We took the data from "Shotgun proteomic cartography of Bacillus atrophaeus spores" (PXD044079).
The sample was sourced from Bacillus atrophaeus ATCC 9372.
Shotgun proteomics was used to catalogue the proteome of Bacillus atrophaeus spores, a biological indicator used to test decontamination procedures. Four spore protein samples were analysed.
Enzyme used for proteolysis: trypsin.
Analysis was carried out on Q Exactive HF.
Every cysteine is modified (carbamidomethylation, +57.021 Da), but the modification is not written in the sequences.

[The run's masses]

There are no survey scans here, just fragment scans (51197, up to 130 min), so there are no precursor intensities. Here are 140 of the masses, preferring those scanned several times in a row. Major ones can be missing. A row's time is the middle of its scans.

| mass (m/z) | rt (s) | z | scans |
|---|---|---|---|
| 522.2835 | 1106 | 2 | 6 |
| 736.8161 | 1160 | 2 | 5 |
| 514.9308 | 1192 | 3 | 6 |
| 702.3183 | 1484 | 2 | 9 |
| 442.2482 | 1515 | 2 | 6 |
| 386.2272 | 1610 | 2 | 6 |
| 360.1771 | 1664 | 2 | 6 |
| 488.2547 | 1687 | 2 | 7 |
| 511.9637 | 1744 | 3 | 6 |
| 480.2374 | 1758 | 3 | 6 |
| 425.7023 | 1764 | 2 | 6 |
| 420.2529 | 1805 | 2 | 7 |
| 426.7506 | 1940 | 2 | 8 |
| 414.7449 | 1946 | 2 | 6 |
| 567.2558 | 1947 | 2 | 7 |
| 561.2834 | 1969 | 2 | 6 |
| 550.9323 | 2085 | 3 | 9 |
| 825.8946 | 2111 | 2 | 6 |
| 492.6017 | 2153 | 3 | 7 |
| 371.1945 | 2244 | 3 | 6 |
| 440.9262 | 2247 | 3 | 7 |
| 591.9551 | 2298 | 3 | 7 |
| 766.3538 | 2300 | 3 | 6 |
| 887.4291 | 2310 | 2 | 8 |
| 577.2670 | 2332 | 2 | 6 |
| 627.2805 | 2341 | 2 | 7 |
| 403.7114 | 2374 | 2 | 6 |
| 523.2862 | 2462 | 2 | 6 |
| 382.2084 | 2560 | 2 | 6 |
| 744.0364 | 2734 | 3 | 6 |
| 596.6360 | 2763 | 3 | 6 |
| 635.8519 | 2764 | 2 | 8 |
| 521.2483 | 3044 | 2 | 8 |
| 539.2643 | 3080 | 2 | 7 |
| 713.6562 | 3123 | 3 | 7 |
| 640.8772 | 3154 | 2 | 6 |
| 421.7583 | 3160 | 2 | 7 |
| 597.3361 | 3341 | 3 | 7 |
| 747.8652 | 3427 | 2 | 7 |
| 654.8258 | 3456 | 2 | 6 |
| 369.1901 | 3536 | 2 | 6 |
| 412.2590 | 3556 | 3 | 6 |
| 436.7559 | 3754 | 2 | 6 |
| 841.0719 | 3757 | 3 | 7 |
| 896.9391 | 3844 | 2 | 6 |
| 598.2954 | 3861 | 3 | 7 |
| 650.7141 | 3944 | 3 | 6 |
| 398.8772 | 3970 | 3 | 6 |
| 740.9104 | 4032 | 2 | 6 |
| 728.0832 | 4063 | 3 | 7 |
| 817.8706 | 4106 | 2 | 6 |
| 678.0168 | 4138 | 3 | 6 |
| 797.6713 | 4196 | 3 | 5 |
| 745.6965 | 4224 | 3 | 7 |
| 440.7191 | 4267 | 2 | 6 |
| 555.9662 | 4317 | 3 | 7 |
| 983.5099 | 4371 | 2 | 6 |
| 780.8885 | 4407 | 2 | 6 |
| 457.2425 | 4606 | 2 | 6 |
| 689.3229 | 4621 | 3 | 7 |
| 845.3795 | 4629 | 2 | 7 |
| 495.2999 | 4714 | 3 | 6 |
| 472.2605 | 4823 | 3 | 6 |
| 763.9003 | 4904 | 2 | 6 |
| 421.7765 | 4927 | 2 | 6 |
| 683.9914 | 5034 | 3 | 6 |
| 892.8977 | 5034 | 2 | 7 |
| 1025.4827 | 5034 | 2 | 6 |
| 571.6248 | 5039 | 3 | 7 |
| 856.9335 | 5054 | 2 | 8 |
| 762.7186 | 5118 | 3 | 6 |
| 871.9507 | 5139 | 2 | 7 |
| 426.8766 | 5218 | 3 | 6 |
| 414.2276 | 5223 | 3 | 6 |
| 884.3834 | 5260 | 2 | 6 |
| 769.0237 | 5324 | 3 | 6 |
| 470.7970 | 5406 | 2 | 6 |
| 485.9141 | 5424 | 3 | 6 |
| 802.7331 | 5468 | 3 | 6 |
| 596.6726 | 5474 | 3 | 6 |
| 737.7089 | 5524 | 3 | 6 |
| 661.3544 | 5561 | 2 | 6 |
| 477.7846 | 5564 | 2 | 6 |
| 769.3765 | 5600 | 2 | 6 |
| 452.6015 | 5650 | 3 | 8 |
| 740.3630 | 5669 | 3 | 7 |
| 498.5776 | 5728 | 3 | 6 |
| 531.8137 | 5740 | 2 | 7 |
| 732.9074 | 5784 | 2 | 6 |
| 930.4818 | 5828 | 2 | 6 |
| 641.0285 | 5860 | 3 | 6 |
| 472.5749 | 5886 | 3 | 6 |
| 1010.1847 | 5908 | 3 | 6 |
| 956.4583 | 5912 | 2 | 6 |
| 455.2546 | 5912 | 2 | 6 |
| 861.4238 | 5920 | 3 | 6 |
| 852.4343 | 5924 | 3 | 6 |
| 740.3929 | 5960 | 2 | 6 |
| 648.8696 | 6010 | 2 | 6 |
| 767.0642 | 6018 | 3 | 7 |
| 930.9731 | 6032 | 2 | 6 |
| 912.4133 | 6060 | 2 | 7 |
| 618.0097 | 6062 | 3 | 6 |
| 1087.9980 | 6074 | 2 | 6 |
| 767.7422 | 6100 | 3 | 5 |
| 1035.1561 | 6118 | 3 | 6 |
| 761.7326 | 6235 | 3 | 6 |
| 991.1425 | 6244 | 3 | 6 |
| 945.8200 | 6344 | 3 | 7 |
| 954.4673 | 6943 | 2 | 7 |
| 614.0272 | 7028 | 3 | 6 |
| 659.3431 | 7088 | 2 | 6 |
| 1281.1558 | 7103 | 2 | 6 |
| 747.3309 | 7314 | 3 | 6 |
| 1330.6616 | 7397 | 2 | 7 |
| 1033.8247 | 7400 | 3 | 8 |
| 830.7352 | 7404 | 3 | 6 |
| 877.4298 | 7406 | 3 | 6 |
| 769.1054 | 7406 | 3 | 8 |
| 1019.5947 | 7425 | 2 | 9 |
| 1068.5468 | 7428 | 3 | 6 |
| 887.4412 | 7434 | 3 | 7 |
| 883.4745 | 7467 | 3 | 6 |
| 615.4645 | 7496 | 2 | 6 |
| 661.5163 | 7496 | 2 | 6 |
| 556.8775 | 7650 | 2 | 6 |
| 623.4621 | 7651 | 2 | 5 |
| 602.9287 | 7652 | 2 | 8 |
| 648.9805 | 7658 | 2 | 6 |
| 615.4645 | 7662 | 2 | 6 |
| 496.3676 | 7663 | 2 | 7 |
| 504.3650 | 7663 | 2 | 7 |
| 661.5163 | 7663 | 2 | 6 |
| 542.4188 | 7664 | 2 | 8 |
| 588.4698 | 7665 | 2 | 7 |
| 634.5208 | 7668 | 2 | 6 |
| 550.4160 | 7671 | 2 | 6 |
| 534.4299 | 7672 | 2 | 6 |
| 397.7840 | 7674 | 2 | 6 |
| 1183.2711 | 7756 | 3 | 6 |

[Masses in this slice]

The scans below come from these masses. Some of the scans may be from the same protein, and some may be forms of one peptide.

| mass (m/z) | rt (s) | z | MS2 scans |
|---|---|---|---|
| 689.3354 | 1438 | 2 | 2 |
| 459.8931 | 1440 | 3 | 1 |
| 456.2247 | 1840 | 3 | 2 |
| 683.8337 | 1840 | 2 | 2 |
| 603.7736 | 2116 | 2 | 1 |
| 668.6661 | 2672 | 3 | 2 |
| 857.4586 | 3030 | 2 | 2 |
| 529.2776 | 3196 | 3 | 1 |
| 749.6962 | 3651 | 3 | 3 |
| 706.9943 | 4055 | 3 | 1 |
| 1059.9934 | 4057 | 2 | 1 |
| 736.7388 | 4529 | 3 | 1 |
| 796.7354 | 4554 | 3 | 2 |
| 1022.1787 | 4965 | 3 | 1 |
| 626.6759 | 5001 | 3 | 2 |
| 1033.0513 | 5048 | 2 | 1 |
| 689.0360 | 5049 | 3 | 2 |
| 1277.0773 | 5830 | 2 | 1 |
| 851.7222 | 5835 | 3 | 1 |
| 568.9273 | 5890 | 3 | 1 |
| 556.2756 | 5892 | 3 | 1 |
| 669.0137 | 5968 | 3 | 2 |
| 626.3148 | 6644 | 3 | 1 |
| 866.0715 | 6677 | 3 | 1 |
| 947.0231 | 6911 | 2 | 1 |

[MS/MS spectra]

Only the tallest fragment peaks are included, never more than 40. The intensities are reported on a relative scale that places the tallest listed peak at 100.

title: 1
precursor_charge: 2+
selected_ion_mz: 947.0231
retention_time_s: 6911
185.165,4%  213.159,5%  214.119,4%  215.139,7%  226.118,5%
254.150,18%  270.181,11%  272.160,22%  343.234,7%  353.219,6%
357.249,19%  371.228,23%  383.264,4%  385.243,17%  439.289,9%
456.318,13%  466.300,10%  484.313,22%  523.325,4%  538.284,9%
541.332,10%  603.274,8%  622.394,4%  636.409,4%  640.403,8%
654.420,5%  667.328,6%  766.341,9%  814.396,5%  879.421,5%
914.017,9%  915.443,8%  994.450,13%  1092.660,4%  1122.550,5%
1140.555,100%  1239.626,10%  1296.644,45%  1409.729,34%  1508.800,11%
First choice: LTGLVIGVPQTFEYLDK (99%)
Protein: TepA (BATR1942_06200, A0ABM5LWH2)
Fragment ions:
1140.555 y9+
1296.644 y11+
1409.729 y12+
371.228 int(TGLV)
272.160 b3+
484.313 b5+
357.249 a4+
254.150 b3-H2O+
385.243 b4+
456.318 a5+
270.181 int(GLV)
1508.800 y13+
1239.626 y10+
466.300 b5-H2O+
766.341 int(PQTFEY)
538.284 y4+
603.274 int(PQTFE)
915.443 y7+
215.139 b2+
667.328 y5+
1122.550 y9-H2O+
654.420 b7+
814.396 y6+
226.118 int(PQ)
213.159 int(LV)
383.264 int(GLVI)
636.409 b7-H2O+
185.165 int(LV-CO)

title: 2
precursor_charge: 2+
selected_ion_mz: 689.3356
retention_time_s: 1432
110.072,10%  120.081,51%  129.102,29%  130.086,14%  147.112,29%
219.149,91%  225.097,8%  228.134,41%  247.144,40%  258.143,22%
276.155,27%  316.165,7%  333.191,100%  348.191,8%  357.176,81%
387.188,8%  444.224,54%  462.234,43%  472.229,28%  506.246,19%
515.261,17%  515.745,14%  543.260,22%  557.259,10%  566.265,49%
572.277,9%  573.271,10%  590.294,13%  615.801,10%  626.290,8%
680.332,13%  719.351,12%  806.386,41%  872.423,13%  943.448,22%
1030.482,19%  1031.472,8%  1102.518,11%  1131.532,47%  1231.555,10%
First choice: FVTSHSNVTEEK (99%)
Protein: TepA (BATR1942_06200, A0ABM5LWH2)
Fragment ions:
219.149 a2+
120.081 immonium F
566.265 y10++
1131.532 y10+
806.386 y7+
247.144 b2+
147.112 y1+
129.102 y1-H2O+
472.229 y8++
276.155 y2+
258.143 y2-H2O+
943.448 y8+
506.246 y4+
1030.482 y9+
130.086 y1-NH3+
515.745 y9++
680.332 parent-H2O++
872.423 b8+
719.351 y6+
1102.518 b10+
615.801 y11++
557.259 y10-H2O++
1231.555 b11+
110.072 immonium H
572.277 b5+
348.191 b3+
225.097 int(SH)
387.188 b7++

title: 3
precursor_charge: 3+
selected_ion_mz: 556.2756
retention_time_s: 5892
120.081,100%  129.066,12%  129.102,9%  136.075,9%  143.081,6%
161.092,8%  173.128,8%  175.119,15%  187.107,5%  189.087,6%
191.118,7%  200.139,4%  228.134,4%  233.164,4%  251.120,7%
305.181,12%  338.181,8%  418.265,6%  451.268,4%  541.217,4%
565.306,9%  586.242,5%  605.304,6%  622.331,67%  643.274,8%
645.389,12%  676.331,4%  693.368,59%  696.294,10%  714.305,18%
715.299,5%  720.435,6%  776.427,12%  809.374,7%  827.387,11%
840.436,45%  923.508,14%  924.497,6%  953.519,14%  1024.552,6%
First choice: GAAGGEEAALFAGNLYR (99%)
Protein: Peptide chain release factor 1 (prfA, A0ABM5M258)
Fragment ions:
120.081 immonium F
622.331 y5+
693.368 y6+
840.436 y7+
714.305 b9+
175.119 y1+
953.519 y8+
129.066 b2+
827.387 b10+
696.294 b9-H2O+
136.075 immonium Y
565.306 y4+
643.274 b8+
338.181 y2+
809.374 b10-H2O+
605.304 y5-NH3+
1024.552 y9+
143.081 int(AA)
200.139 int(NL-CO)
451.268 y3+
228.134 int(NL)

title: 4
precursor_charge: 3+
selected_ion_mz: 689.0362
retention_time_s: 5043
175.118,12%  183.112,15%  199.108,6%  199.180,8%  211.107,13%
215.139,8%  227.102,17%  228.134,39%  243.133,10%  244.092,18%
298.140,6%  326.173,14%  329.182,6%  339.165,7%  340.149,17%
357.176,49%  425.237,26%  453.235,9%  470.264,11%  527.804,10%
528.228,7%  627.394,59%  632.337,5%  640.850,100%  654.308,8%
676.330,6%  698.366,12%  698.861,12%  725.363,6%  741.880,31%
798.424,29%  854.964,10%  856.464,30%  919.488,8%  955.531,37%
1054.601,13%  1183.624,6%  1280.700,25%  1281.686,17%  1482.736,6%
First choice: LNELLSDPEVVNDPNKLR (99%)
Protein: Peptide chain release factor 1 (prfA, A0ABM5M258)
Fragment ions:
640.850 y11++
627.394 y5+
357.176 b3+
228.134 b2+
955.531 y8+
741.880 y13++
856.464 y7+
798.424 y14++
425.237 int(PEVV)
1280.700 y11+
244.092 int(NE)
340.149 b3-NH3+
227.102 int(PE)
326.173 int(PEV)
211.107 b2-NH3+
1054.601 y9+
175.118 y1+
698.861 y12++ iso1
698.366 y12++
470.264 b4+
243.133 int(EL)
854.964 y15++
527.804 y9++
453.235 b4-NH3+
215.139 int(EL-CO)
919.488 y16++
654.308 int(PEVVND)
339.165 b3-H2O+
199.108 int(PE-CO)
329.182 a3+
632.337 y11-NH3++

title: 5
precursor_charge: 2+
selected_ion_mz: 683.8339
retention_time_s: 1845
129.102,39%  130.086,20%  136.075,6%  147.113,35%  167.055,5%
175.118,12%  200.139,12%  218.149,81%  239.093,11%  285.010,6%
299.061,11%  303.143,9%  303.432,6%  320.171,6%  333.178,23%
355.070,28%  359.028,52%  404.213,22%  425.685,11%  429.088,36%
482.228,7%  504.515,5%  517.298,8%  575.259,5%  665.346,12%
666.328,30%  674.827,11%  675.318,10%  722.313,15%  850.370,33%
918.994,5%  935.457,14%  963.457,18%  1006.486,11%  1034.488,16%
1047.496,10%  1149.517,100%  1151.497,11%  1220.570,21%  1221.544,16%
First choice: YRDASEQLADAK (99%)
Protein: Peptide chain release factor 1 (prfA, A0ABM5M258)
Fragment ions:
1149.517 b10+
218.149 y2+
129.102 y1-H2O+
147.113 y1+
850.370 b7+
333.178 y3+
404.213 y4+
1220.570 b11+
130.086 y1-NH3+
963.457 b8+
1034.488 b9+
722.313 b6+
935.457 a8+
200.139 y2-H2O+
674.827 parent-H2O++
425.685 b7++
1047.496 y10+
675.318 parent-NH3++
303.143 b2-NH3+
517.298 y5+
482.228 b8++
136.075 immonium Y
320.171 b2+
575.259 b10++

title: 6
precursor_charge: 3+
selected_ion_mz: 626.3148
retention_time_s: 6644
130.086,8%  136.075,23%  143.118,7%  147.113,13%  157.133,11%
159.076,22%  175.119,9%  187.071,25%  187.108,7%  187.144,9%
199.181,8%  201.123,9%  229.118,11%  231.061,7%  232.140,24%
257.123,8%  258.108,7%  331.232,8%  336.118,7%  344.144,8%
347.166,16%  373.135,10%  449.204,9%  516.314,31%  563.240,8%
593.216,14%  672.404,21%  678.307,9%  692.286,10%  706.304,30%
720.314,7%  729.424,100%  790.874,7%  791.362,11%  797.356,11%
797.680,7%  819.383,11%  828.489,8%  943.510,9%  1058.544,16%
First choice: DAADYGLIDDVGGVGQAIK (99%)
Protein: TepA (BATR1942_06200, A0ABM5LWH2)
Fragment ions:
729.424 y8+
516.314 y5+
706.304 b7+
187.071 b2+
136.075 immonium Y
159.076 a2+
672.404 y7+
1058.544 y11+
593.216 b6+
147.113 y1+
229.118 int(ID)
819.383 b8+
373.135 b4+
449.204 int(DYGL)
201.123 int(ID-CO)
943.510 y10+
678.307 a7+
257.123 int(GQA)
130.086 y1-NH3+
331.232 y3+
344.144 int(IDD)
828.489 y9+
336.118 int(DYG)
258.108 b3+
231.061 int(DD)

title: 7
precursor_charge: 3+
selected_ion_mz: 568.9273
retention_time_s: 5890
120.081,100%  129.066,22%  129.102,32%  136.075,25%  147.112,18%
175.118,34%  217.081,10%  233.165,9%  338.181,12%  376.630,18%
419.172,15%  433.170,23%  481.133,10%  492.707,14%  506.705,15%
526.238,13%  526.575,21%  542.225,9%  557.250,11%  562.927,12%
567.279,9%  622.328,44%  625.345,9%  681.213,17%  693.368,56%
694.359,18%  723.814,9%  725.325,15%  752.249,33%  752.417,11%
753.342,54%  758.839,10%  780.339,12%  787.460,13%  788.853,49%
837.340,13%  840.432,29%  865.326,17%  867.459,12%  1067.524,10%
Compared with scan 3, the neutral mass is about 37.96 Da heavier. Shared peaks include scan 3's b2+, y1+, y2+, y5+, y6+ and y7+. Moved by the same mass: that scan's b8+ to 681.213, b9+ to 752.249, b10+ to 865.326.
First choice: GAAGGEEAALFAGNLYR with a calcium ion in place of two protons (+37.947 Da); the site is not settled (90%)
Protein: Peptide chain release factor 1 (prfA, A0ABM5M258)
Fragment ions:
120.081 immonium F
693.368 y6+
753.342 y14++
788.853 y15++
622.328 y5+
175.118 y1+
752.249 b9+
840.432 y7+
136.075 immonium Y
129.066 b2+
526.575 y15+++ iso1
865.326 b10+
681.213 b8+
837.340 a10+
526.238 y15+++
780.339 y15-NH3++
562.927 parent-H2O+++
338.181 y2+
481.133 b6+

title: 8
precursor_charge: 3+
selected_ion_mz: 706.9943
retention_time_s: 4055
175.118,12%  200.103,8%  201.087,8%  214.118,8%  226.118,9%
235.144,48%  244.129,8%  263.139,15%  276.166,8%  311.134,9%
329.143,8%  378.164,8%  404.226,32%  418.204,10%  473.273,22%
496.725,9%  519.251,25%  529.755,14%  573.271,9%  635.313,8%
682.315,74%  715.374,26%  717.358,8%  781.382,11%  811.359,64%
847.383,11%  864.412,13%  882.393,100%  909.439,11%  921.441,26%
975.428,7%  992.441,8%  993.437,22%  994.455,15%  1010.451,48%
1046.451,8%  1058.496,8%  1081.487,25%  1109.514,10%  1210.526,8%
First choice: VYDKFQQEAQAEYDQTR (99%)
Protein: Peptide chain release factor 1 (prfA, A0ABM5M258)
Fragment ions:
882.393 y7+
682.315 y5+
811.359 y6+
1010.451 y8+
235.144 a2+
404.226 y3+
519.251 y4+
1081.487 y9+
993.437 y8-NH3+
263.139 b2+
175.118 y1+
909.439 b7+
781.382 b6+
1109.514 b9+
496.725 y8-H2O++
311.134 int(QEA-H2O)
200.103 int(AQ)
1210.526 y10+
992.441 y8-H2O+
244.129 int(DK)
329.143 int(QEA)
378.164 b3+
276.166 y2+
635.313 b5-H2O+
201.087 int(EA)

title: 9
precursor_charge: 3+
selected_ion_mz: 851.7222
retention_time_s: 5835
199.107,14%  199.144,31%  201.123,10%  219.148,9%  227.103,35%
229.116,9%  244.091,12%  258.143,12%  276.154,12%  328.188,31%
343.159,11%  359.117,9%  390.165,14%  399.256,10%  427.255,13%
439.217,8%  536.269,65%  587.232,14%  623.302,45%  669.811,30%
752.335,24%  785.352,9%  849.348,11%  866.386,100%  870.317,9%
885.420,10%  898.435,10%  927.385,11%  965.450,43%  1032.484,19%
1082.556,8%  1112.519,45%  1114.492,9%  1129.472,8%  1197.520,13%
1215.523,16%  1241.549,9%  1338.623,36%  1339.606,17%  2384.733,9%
First choice: VVEVNEDLDDSPEFVNESPYEK (99%)
Protein: Glycine cleavage system H protein (gcvH, A0ABM5M0M8)
Fragment ions:
866.386 y7+
536.269 y4+
1112.519 y9+
623.302 y5+
965.450 y8+
1338.623 y11+
227.103 int(PE)
199.144 b2+
328.188 b3+
669.811 y11++
752.335 y6+
1215.523 b11+
199.107 int(PE-CO)
390.165 int(PYE)
1197.520 b11-H2O+
427.255 b4+
276.154 y2+
244.091 int(NE)
258.143 y2-H2O+
343.159 int(EVN)
849.348 y7-NH3+
898.435 b8+
399.256 a4+
201.123 int(VE-CO)
785.352 b7+
359.117 int(NED)
1241.549 y10+
229.116 int(VE)
439.217 y3+

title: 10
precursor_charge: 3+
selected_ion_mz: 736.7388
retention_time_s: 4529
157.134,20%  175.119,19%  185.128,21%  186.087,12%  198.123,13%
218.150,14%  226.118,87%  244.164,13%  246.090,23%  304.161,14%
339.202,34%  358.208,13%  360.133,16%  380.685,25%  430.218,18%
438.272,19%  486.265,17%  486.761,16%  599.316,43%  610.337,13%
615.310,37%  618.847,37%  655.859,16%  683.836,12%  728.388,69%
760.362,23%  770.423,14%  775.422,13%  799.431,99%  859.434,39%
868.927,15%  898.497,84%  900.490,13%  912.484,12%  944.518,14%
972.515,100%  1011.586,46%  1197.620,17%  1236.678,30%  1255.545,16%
First choice: TTKYEHVIPQIVAIEQNPK (99%)
Protein: TepA (BATR1942_06200, A0ABM5LWH2)
Fragment ions:
972.515 b8+
799.431 y7+
226.118 int(PQ)
898.497 y8+
728.388 y6+
1011.586 y9+
599.316 b10++
859.434 b7+
618.847 y11++
615.310 y5+
339.202 int(IPQ)
380.685 b6++
760.362 b6+
185.128 int(AI)
157.134 int(AI-CO)
438.272 int(VIPQ)
430.218 b7++
1197.620 b10+
486.265 y4+
486.761 b8++
655.859 b11++
944.518 a8+
358.208 y3+
244.164 y2+
198.123 int(PQ-CO)
610.337 y11-NH3++

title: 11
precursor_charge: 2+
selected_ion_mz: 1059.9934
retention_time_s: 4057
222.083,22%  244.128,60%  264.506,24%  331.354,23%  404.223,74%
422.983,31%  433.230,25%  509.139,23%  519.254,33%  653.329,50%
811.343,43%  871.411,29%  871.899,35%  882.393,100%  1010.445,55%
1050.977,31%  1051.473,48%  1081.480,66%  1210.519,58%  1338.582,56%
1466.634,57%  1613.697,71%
Same neutral mass as scan 8, in a different charge state and at about the same time. Recurring here: that scan's y3+, y4+, y6+, y7+, y8+, y9+ and y10+.
First choice: VYDKFQQEAQAEYDQTR (99%)
Protein: Peptide chain release factor 1 (prfA, A0ABM5M258)
Fragment ions:
882.393 y7+
404.223 y3+
1613.697 y13+
1081.480 y9+
244.128 int(DK)
1210.519 y10+
1466.634 y12+
1338.582 y11+
1010.445 y8+
653.329 b5+
1051.473 parent-NH3++
811.343 y6+
519.254 y4+
1050.977 parent-H2O++
871.411 y14++

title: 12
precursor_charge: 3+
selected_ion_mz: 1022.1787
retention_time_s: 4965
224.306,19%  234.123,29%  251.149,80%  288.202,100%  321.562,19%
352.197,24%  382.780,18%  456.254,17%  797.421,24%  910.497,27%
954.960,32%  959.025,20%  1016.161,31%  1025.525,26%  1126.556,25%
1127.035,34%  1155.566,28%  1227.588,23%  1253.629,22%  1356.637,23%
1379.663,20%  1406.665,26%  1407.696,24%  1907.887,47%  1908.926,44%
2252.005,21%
First choice: IHTSTATVACLPEAEEVEVDIHEKDIR via the M+2 peak (90%)
Protein: Peptide chain release factor 1 (prfA, A0ABM5M258)
Fragment ions:
288.202 y2+
251.149 b2+
1907.887 y16+
1155.566 b11+
910.497 y7+
1025.525 y8+
1406.665 y25++
1126.556 y19++
797.421 y6+
352.197 b3+
1253.629 y10+
1379.663 b25-NH3++

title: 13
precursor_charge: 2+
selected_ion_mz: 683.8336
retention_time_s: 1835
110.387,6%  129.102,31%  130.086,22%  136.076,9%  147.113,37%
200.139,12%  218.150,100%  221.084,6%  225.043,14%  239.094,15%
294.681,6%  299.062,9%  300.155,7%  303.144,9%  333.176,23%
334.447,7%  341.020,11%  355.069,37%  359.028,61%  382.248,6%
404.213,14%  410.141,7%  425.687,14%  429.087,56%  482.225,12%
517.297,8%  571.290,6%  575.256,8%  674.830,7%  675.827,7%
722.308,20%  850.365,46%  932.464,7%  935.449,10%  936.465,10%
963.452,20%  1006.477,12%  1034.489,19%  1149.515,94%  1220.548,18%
Same precursor as scan 5 and at about the same time. The peaks in common include scan 5's b10+, b10++, b11+, y1+, y2+, y3+, y4+ and y5+.
First choice: YRDASEQLADAK (99%)
Protein: Peptide chain release factor 1 (prfA, A0ABM5M258)
Fragment ions:
218.150 y2+
1149.515 b10+
850.365 b7+
147.113 y1+
129.102 y1-H2O+
333.176 y3+
130.086 y1-NH3+
722.308 b6+
963.452 b8+
1034.489 b9+
1220.548 b11+
404.213 y4+
425.687 b7++
200.139 y2-H2O+
482.225 b8++
303.144 b2-NH3+
136.076 immonium Y
575.256 b10++
517.297 y5+
932.464 y9+
300.155 int(LAD)
674.830 parent-H2O++

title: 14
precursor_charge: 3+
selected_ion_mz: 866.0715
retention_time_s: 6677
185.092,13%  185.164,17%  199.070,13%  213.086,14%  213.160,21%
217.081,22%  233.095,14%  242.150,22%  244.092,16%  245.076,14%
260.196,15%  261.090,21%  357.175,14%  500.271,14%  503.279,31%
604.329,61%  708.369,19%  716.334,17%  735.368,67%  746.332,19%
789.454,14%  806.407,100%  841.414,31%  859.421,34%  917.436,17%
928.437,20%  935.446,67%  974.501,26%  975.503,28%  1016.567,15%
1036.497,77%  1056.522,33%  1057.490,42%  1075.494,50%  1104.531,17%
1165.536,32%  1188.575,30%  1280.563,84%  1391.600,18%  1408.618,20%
First choice: EMVKEEISELQDETEAMTDQLK (99%)
Protein: Peptide chain release factor 1 (prfA, A0ABM5M258)
Fragment ions:
806.407 y7+
1280.563 y11+
1036.497 y9+
735.368 y6+
935.446 y8+
604.329 y5+
1075.494 b9+
1057.490 b9-H2O+
859.421 b7+
1165.536 y10+
841.414 b7-H2O+
503.279 y4+
1188.575 b10+
217.081 int(SE)
242.150 int(LQ)
261.090 b2+
928.437 b8-H2O+
1408.618 y12+
746.332 b6+
1391.600 y12-NH3+
716.334 b12++
917.436 y8-H2O+
244.092 int(QD)
260.196 y2+
233.095 a2+
357.175 int(LQD)
500.271 int(KEEI)
245.076 int(DE)
199.070 int(SE-H2O)

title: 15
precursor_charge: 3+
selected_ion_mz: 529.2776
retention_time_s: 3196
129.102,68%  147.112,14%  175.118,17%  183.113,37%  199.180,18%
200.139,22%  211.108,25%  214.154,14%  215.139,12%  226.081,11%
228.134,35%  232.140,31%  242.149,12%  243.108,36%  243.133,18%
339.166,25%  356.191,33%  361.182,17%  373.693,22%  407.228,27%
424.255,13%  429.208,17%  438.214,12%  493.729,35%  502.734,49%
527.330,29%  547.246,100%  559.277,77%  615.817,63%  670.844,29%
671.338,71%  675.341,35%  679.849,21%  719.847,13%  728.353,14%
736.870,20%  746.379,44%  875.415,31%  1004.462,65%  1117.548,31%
First choice: LNQLIEEAKGEEGR (99%)
Protein: TepA (BATR1942_06200, A0ABM5LWH2)
Fragment ions:
547.246 y5+
559.277 y10++
671.338 y12-NH3++
1004.462 y9+
615.817 y11++
502.734 y9++
746.379 y7+
243.108 int(NQ)
493.729 y9-H2O++
228.134 b2+
675.341 y6+
356.191 b3+
875.415 y8+
232.140 y2+
1117.548 y10+
670.844 y12-H2O++
211.108 b2-NH3+
339.166 b3-NH3+
200.139 a2+
373.693 y7++
679.849 y12++
736.870 y13++
243.133 int(IE)
175.118 y1+
361.182 y3+
429.208 y8-H2O++
214.154 int(QL-CO)
728.353 y13-NH3++
242.149 int(QL)
215.139 int(IE-CO)
438.214 y8++

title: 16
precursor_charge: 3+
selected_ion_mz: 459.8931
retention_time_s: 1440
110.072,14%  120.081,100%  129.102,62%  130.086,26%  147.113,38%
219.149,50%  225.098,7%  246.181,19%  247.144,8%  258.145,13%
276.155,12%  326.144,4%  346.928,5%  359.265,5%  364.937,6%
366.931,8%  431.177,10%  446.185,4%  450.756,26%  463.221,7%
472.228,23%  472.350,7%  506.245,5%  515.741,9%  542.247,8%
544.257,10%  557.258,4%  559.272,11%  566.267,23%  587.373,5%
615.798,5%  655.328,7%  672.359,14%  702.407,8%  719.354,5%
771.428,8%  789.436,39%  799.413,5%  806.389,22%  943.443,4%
Same neutral mass as scan 2, in a different charge state and at about the same time. The peaks in common include that scan's y4+, y6+, y7+, y8+, y8++, y9++, y10++ and y11++.
First choice: FVTSHSNVTEEK (99%)
Protein: TepA (BATR1942_06200, A0ABM5LWH2)
Fragment ions:
120.081 immonium F
129.102 y1-H2O+
219.149 a2+
147.113 y1+
130.086 y1-NH3+
472.228 y8++
566.267 y10++
806.389 y7+
110.072 immonium H
258.145 y2-H2O+
276.155 y2+
515.741 y9++
247.144 b2+
463.221 y8-H2O++
225.098 int(SH)
506.245 y4+
615.798 y11++
719.354 y6+
326.144 int(TSH)
943.443 y8+
557.258 y10-H2O++
Probable co-eluting peptide: KSDDIIVK (2+), giving y2+ 246.181, y3+ 359.265, b4+ 446.185, y4+ 472.350, b5+ 559.272, y5+ 587.373, b6+ 672.359, b7+ 771.428, y7+ 789.436

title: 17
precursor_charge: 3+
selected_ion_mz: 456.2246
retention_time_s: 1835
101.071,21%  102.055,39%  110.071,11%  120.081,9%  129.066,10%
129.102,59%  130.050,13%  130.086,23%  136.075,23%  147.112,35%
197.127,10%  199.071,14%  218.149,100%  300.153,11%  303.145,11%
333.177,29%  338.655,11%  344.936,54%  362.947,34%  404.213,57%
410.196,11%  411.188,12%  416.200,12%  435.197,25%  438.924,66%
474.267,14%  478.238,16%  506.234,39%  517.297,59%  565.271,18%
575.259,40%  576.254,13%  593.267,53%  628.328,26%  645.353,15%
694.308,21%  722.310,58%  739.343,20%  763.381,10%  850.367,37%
Same neutral mass as scan 13, in a different charge state and at about the same time. Recurring here: scan 13's b6+, b7+, b10++, y1+, y2+, y3+, y4+ and y5+.
First choice: YRDASEQLADAK (99%)
Protein: Peptide chain release factor 1 (prfA, A0ABM5M258)
Fragment ions:
218.149 y2+
129.102 y1-H2O+
517.297 y5+
722.310 b6+
404.213 y4+
593.267 b5+
575.259 b10++
102.055 immonium E
506.234 b4+
850.367 b7+
147.112 y1+
333.177 y3+
628.328 y6-NH3+
435.197 b3+
136.075 immonium Y
130.086 y1-NH3+
101.071 immonium Q
565.271 a5+
478.238 a4+
645.353 y6+
300.153 int(LAD)
303.145 b2-NH3+

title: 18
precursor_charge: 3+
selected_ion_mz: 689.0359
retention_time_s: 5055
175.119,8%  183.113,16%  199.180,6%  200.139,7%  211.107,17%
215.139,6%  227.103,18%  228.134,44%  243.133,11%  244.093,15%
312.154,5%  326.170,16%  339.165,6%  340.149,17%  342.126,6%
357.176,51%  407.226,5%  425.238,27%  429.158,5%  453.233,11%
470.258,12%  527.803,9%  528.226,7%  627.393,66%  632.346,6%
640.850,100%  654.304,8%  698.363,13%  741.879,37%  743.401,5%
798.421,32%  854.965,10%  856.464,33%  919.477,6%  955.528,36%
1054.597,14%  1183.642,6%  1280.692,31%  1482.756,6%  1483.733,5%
The same precursor as scan 4 and at about the same time. Shared peaks include that scan's y9++, y11+, y11++, y12++, y13++, y14++, y15++ and y16++.
First choice: LNELLSDPEVVNDPNKLR (99%)
Protein: Peptide chain release factor 1 (prfA, A0ABM5M258)
Fragment ions:
640.850 y11++
627.393 y5+
357.176 b3+
228.134 b2+
741.879 y13++
955.528 y8+
856.464 y7+
798.421 y14++
1280.692 y11+
425.238 int(PEVV)
227.103 int(PE)
211.107 b2-NH3+
340.149 b3-NH3+
326.170 int(PEV)
244.093 int(NE)
1054.597 y9+
698.363 y12++
470.258 b4+
243.133 int(EL)
453.233 b4-NH3+
854.965 y15++
527.803 y9++
654.304 int(PEVVND)
175.119 y1+
200.139 a2+
919.477 y16++
1183.642 y10+
1482.756 y13+
342.126 int(DPE)
339.165 b3-H2O+
215.139 int(EL-CO)
429.158 int(SDPE)

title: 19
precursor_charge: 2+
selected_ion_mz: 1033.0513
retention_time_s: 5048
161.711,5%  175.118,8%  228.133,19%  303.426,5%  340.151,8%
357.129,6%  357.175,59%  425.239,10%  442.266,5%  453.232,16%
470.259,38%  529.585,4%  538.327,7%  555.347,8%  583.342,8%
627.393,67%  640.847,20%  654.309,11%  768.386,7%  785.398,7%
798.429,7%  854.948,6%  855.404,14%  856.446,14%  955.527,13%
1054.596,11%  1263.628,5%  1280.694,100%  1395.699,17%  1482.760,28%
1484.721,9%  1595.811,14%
The same neutral mass as scan 4, at another charge and at about the same time. Recurring here: that scan's y1+, y5+, y8+, y9+, y11+, y11++, y14++ and y15++.
First choice: LNELLSDPEVVNDPNKLR (99%)
Protein: Peptide chain release factor 1 (prfA, A0ABM5M258)
Fragment ions:
1280.694 y11+
627.393 y5+
357.175 b3+
470.259 b4+
1482.760 y13+
640.847 y11++
228.133 b2+
1395.699 y12+
453.232 b4-NH3+
1595.811 y14+
955.527 y8+
1054.596 y9+
654.309 int(PEVVND)
425.239 int(PEVV)
583.342 b5+
555.347 a5+
340.151 b3-NH3+
175.118 y1+
768.386 b7-NH3+
798.429 y14++
785.398 b7+
854.948 y15++
442.266 a4+

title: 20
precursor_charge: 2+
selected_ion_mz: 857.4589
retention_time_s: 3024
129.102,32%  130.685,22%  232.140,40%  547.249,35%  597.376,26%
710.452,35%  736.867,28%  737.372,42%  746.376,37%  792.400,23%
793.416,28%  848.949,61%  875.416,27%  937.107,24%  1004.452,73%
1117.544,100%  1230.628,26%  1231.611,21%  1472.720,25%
Compared with scan 15, the neutral mass is about 128.09 Da heavier. The peaks in common include that scan's y2+, y5+, y7+, y8+, y9+, y10+ and y13++.
First choice: KLNQLIEEAKGEEGR (99%)
Protein: TepA (BATR1942_06200, A0ABM5LWH2)
Fragment ions:
1117.544 y10+
1004.452 y9+
848.949 parent-NH3++
737.372 y13++ iso1
232.140 y2+
746.376 y7+
710.452 b6+
547.249 y5+
793.416 y14++
736.867 y13++
875.416 y8+
1230.628 y11+
597.376 b5+
1472.720 y13+

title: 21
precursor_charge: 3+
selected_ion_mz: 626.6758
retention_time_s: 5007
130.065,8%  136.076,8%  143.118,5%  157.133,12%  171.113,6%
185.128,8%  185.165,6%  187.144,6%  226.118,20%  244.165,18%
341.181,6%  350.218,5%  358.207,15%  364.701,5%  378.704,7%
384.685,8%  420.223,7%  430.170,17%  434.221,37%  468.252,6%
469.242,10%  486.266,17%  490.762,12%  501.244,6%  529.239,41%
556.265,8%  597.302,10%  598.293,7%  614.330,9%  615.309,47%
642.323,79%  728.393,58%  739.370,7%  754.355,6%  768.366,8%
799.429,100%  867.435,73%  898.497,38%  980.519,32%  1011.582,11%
Relative to scan 10, this peptide measures about 330.19 Da lighter. Recurring here: scan 10's y2+, y3+, y4+, y5+, y6+, y7+, y8+ and y9+. Shifted by that mass, divided by the ion's charge: scan 10's b6+ to 430.170 (b3+ here), b7+ to 529.239 (b4+ here), b8+ to 642.323 (b5+ here), b10+ to 867.435 (b7+ here), b10++ to 434.221 (b7++ here).
First choice: YEHVIPQIVAIEQNPK (99%)
Protein: TepA (BATR1942_06200, A0ABM5LWH2)
Fragment ions:
799.429 y7+
642.323 b5+
867.435 b7+
728.393 y6+
615.309 y5+
529.239 b4+
898.497 y8+
434.221 b7++
980.519 b8+
226.118 int(PQ)
244.165 y2+
430.170 b3+
486.266 y4+
358.207 y3+
490.762 b8++
157.133 int(AI-CO)
1011.582 y9+
597.302 y5-H2O+
469.242 y4-NH3+
614.330 a5+
136.076 immonium Y
185.128 int(AI)
739.370 b6+
171.113 int(VA)
341.181 y3-NH3+
501.244 a4+
468.252 y4-H2O+
364.701 y6++
143.118 int(VA-CO)
350.218 int(HVI)

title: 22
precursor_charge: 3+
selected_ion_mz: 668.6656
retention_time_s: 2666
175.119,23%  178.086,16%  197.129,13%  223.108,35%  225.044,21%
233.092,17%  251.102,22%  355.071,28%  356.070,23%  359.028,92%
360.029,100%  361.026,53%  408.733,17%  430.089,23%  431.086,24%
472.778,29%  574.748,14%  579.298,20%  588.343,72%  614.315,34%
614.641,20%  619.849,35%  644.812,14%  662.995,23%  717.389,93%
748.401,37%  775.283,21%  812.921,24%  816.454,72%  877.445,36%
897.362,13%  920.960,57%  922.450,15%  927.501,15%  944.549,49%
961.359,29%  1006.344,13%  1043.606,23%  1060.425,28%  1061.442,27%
First choice: YSEEHEWVKVEGEKVR (99%)
Protein: Glycine cleavage system H protein (gcvH, A0ABM5M0M8)
Fragment ions:
717.389 y6+
588.343 y5+
816.454 y7+
920.960 y15++
944.549 y8+
748.401 y12++
877.445 y14++
223.108 a2+
961.359 b7+
472.778 y8++
1060.425 b8+
812.921 y13++
175.119 y1+
1043.606 y9+
662.995 parent-NH3+++
251.102 b2+
775.283 b6+
233.092 b2-H2O+
408.733 y7++

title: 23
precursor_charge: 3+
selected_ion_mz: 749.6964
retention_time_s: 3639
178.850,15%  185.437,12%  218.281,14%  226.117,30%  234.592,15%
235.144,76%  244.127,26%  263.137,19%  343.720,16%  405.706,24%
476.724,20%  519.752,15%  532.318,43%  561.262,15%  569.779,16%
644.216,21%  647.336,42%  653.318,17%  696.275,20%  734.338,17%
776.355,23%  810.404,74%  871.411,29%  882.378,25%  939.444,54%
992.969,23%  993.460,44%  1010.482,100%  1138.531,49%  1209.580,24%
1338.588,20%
Compared with scan 11, this peptide measures about 128.10 Da heavier. Recurring here: that scan's b5+. Shifted by that mass: that scan's y3+ to 532.318 (y4+ here), y4+ to 647.336 (y5+ here), y6+ to 939.444 (y7+ here), y7+ to 1010.482 (y8+ here), y8+ to 1138.531 (y9+ here).
First choice: VYDKFQQEAQAEYDQTRK (99%)
Protein: Peptide chain release factor 1 (prfA, A0ABM5M258)
Fragment ions:
1010.482 y8+
235.144 a2+
810.404 y6+
939.444 y7+
1138.531 y9+
993.460 y8-NH3+
532.318 y4+
647.336 y5+
871.411 y14++
244.127 int(DK)
405.706 y6++
1209.580 y10+
992.969 y16++
263.137 b2+
653.318 b5+
569.779 y9++
519.752 b8++
561.262 y9-NH3++

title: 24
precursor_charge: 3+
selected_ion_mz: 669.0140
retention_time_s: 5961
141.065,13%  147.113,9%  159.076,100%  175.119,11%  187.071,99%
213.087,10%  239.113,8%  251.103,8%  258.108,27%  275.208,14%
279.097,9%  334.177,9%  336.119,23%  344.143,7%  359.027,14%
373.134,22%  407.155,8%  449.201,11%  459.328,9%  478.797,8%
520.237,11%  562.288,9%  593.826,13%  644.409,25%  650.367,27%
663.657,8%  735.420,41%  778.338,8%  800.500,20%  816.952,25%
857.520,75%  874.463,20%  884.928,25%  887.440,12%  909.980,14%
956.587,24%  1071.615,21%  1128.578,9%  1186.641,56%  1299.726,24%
Compared with scan 6, the neutral mass is about 128.10 Da heavier. Recurring here: that scan's b2+, b3+, b4+ and y1+. Moved by the same mass: scan 6's y3+ to 459.328 (y4+ here), y5+ to 644.409 (y6+ here), y7+ to 800.500 (y8+ here), y8+ to 857.520 (y9+ here), y9+ to 956.587 (y10+ here).
First choice: DAADYGLIDDVGGVGQAIKK (99%)
Protein: TepA (BATR1942_06200, A0ABM5LWH2)
Fragment ions:
159.076 a2+
187.071 b2+
857.520 y9+
1186.641 y12+
735.420 y15++
650.367 y13++
258.108 b3+
644.409 y6+
816.952 y16++
1299.726 y13+
956.587 y10+
336.119 int(DYG)
373.134 b4+
1071.615 y11+
800.500 y8+
874.463 y17++
909.980 y18++
275.208 y2+
593.826 y12++
449.201 int(DYGL)
334.177 int(YGL)
279.097 int(DY)
147.113 y1+
459.328 y4+
251.103 int(DY-CO)
407.155 int(ADYG)
478.797 y10++
344.143 int(IDD)

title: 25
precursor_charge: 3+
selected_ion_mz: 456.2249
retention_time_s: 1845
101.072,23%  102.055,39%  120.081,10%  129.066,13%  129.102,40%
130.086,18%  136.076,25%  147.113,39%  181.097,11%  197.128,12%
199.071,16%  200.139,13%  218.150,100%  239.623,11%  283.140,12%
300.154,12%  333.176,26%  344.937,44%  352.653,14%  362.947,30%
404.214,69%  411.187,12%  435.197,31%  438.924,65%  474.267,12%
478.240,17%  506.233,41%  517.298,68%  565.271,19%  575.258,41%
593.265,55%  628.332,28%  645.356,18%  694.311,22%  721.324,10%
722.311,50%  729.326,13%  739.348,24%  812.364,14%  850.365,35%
Same neutral mass as scan 13, at another charge and at about the same time. The peaks in common include scan 13's b6+, b7+, b10++, y1+, y2+, y3+, y4+ and y5+.
First choice: YRDASEQLADAK (99%)
Protein: Peptide chain release factor 1 (prfA, A0ABM5M258)
Fragment ions:
218.150 y2+
404.214 y4+
517.298 y5+
593.265 b5+
722.311 b6+
506.233 b4+
575.258 b10++
129.102 y1-H2O+
102.055 immonium E
147.113 y1+
850.365 b7+
435.197 b3+
628.332 y6-NH3+
333.176 y3+
136.076 immonium Y
101.072 immonium Q
694.311 a6+
565.271 a5+
645.356 y6+
130.086 y1-NH3+
478.240 a4+
352.653 b6-H2O++
200.139 y2-H2O+
300.154 int(LAD)

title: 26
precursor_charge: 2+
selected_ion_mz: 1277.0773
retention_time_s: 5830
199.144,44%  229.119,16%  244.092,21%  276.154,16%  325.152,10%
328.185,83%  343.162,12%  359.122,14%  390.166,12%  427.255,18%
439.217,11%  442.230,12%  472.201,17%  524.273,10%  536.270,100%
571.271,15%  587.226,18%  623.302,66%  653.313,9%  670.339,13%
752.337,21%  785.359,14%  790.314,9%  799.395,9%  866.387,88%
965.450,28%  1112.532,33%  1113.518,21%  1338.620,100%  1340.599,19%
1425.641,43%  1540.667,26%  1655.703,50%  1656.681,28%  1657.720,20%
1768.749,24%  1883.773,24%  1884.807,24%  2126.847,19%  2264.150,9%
The same neutral mass as scan 9, at another charge and at about the same time. Shared peaks include that scan's y3+, y4+, y5+, y6+, y7+, y8+, y9+ and y11+.
First choice: VVEVNEDLDDSPEFVNESPYEK (99%)
Protein: Glycine cleavage system H protein (gcvH, A0ABM5M0M8)
Fragment ions:
536.270 y4+
1338.620 y11+
866.387 y7+
328.185 b3+
623.302 y5+
1655.703 y14+
199.144 b2+
1425.641 y12+
1112.532 y9+
965.450 y8+
1540.667 y13+
244.092 int(NE)
752.337 y6+
427.255 b4+
472.201 int(EVNE)
276.154 y2+
229.119 int(VE)
785.359 b7+
670.339 b6+
442.230 int(VEVN)
390.166 int(PYE)
343.162 int(EVN)
439.217 y3+
524.273 b5-NH3+
325.152 int(EVN-H2O)
653.313 b6-NH3+

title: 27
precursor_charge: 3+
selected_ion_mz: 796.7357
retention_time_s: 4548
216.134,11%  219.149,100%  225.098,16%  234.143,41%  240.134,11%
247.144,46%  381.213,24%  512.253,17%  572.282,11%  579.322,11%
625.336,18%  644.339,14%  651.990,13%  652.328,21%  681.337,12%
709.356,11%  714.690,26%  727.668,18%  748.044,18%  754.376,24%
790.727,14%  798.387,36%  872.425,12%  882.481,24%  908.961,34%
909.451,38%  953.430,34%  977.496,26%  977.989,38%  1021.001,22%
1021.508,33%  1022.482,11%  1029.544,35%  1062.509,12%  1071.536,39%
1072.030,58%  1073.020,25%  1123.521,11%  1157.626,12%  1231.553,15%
Compared with scan 16, this peptide measures about 1010.53 Da heavier. Recurring here: scan 16's b2+. Shifted by that mass, divided by the ion's charge: scan 16's y1+ to 1157.626 (y9+ here), y8++ to 977.496 (y16++ here), y9++ to 1021.001 (y17++ here), y10++ to 1071.536 (y18++ here).
First choice: FVTSHSNVTEEKFKELMFSK (99%)
Protein: TepA (BATR1942_06200, A0ABM5LWH2)
Fragment ions:
219.149 a2+
1072.030 y18++ iso1
247.144 b2+
234.143 y2+
1071.536 y18++
977.989 y16++ iso1
1029.544 y8+
908.961 y15++
1021.508 y17++ iso1
977.496 y16++
714.690 y18+++
882.481 y7+
381.213 y3+
754.376 y6+
1021.001 y17++
625.336 y5+
512.253 y4+
225.098 int(SH)
1231.553 b11+
790.727 parent-H2O+++
872.425 b8+
1157.626 y9+
1062.509 y18-H2O++
216.134 y2-H2O+
572.282 b5+
579.322 y9++

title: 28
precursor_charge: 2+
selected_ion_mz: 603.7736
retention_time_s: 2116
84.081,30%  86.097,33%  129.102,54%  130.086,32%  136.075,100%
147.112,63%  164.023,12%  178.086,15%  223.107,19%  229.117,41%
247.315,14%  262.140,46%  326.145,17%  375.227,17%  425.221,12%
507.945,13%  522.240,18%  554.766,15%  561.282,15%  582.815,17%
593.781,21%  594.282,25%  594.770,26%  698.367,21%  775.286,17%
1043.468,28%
Against scan 22, this peptide measures about 797.44 Da lighter. The peaks in common include that scan's b6+. Shifted by that mass, divided by the ion's charge: that scan's y8+ to 147.112 (y1+ here), y15++ to 522.240 (y8++ here).
First choice: YSEEHEWVK (98%)
Protein: Glycine cleavage system H protein (gcvH, A0ABM5M0M8)
Fragment ions:
136.075 immonium Y
147.112 y1+
129.102 y1-H2O+
130.086 y1-NH3+
84.081 immonium K-NH3
1043.468 y8+
594.770 parent-H2O++
698.367 y5+
223.107 a2+
522.240 y8++
775.286 b6+

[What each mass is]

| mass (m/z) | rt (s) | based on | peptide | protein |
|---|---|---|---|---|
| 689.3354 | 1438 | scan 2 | FVTSHSNVTEEK | TepA (A0ABM5LWH2) |
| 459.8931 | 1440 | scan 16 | FVTSHSNVTEEK | TepA (A0ABM5LWH2) |
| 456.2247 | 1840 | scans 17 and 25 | YRDASEQLADAK | prfA |
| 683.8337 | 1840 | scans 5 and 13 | YRDASEQLADAK | prfA |
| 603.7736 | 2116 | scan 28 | YSEEHEWVK | gcvH |
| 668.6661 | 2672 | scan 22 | YSEEHEWVKVEGEKVR | gcvH |
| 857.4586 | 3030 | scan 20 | KLNQLIEEAKGEEGR | TepA (A0ABM5LWH2) |
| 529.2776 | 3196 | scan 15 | LNQLIEEAKGEEGR | TepA (A0ABM5LWH2) |
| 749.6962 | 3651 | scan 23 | VYDKFQQEAQAEYDQTRK | prfA |
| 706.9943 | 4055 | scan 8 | VYDKFQQEAQAEYDQTR | prfA |
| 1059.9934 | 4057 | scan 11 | VYDKFQQEAQAEYDQTR | prfA |
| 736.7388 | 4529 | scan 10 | TTKYEHVIPQIVAIEQNPK | TepA (A0ABM5LWH2) |
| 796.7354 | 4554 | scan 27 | FVTSHSNVTEEKFKELMFSK | TepA (A0ABM5LWH2) |
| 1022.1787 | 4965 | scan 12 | IHTSTATVACLPEAEEVEVDIHEKDIR via the M+2 peak | prfA |
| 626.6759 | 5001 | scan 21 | YEHVIPQIVAIEQNPK | TepA (A0ABM5LWH2) |
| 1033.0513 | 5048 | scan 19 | LNELLSDPEVVNDPNKLR | prfA |
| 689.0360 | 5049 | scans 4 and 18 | LNELLSDPEVVNDPNKLR | prfA |
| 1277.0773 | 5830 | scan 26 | VVEVNEDLDDSPEFVNESPYEK | gcvH |
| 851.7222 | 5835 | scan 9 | VVEVNEDLDDSPEFVNESPYEK | gcvH |
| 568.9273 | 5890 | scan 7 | GAAGGEEAALFAGNLYR + a calcium ion in place of two protons (+37.947 Da) (site open) | prfA |
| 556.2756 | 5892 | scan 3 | GAAGGEEAALFAGNLYR | prfA |
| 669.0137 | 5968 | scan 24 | DAADYGLIDDVGGVGQAIKK | TepA (A0ABM5LWH2) |
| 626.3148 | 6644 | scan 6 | DAADYGLIDDVGGVGQAIK | TepA (A0ABM5LWH2) |
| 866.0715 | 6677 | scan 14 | EMVKEEISELQDETEAMTDQLK | prfA |
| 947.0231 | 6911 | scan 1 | LTGLVIGVPQTFEYLDK | TepA (A0ABM5LWH2) |

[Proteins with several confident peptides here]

- Scans 1, 2, 6, 10, 15, 16, 20, 21, 24 and 27: 9 peptides of TepA (BATR1942_06200, A0ABM5LWH2). These scans cover residues 64-82, 151-167, 175-194 and 209-242 of its 245 residues.
- Scans 3, 4, 5, 7, 8, 11, 12, 13, 14, 17, 18, 19, 23 and 25: 7 peptides of Peptide chain release factor 1 (prfA, A0ABM5M258). These scans cover residues 15-32, 51-62, 75-96, 116-132, 195-221 and 276-293 of its 356 residues.
- Scans 9, 22, 26 and 28: 3 peptides of Glycine cleavage system H protein (gcvH, A0ABM5M0M8). These scans cover residues 9-24 and 76-97 of its 127 residues.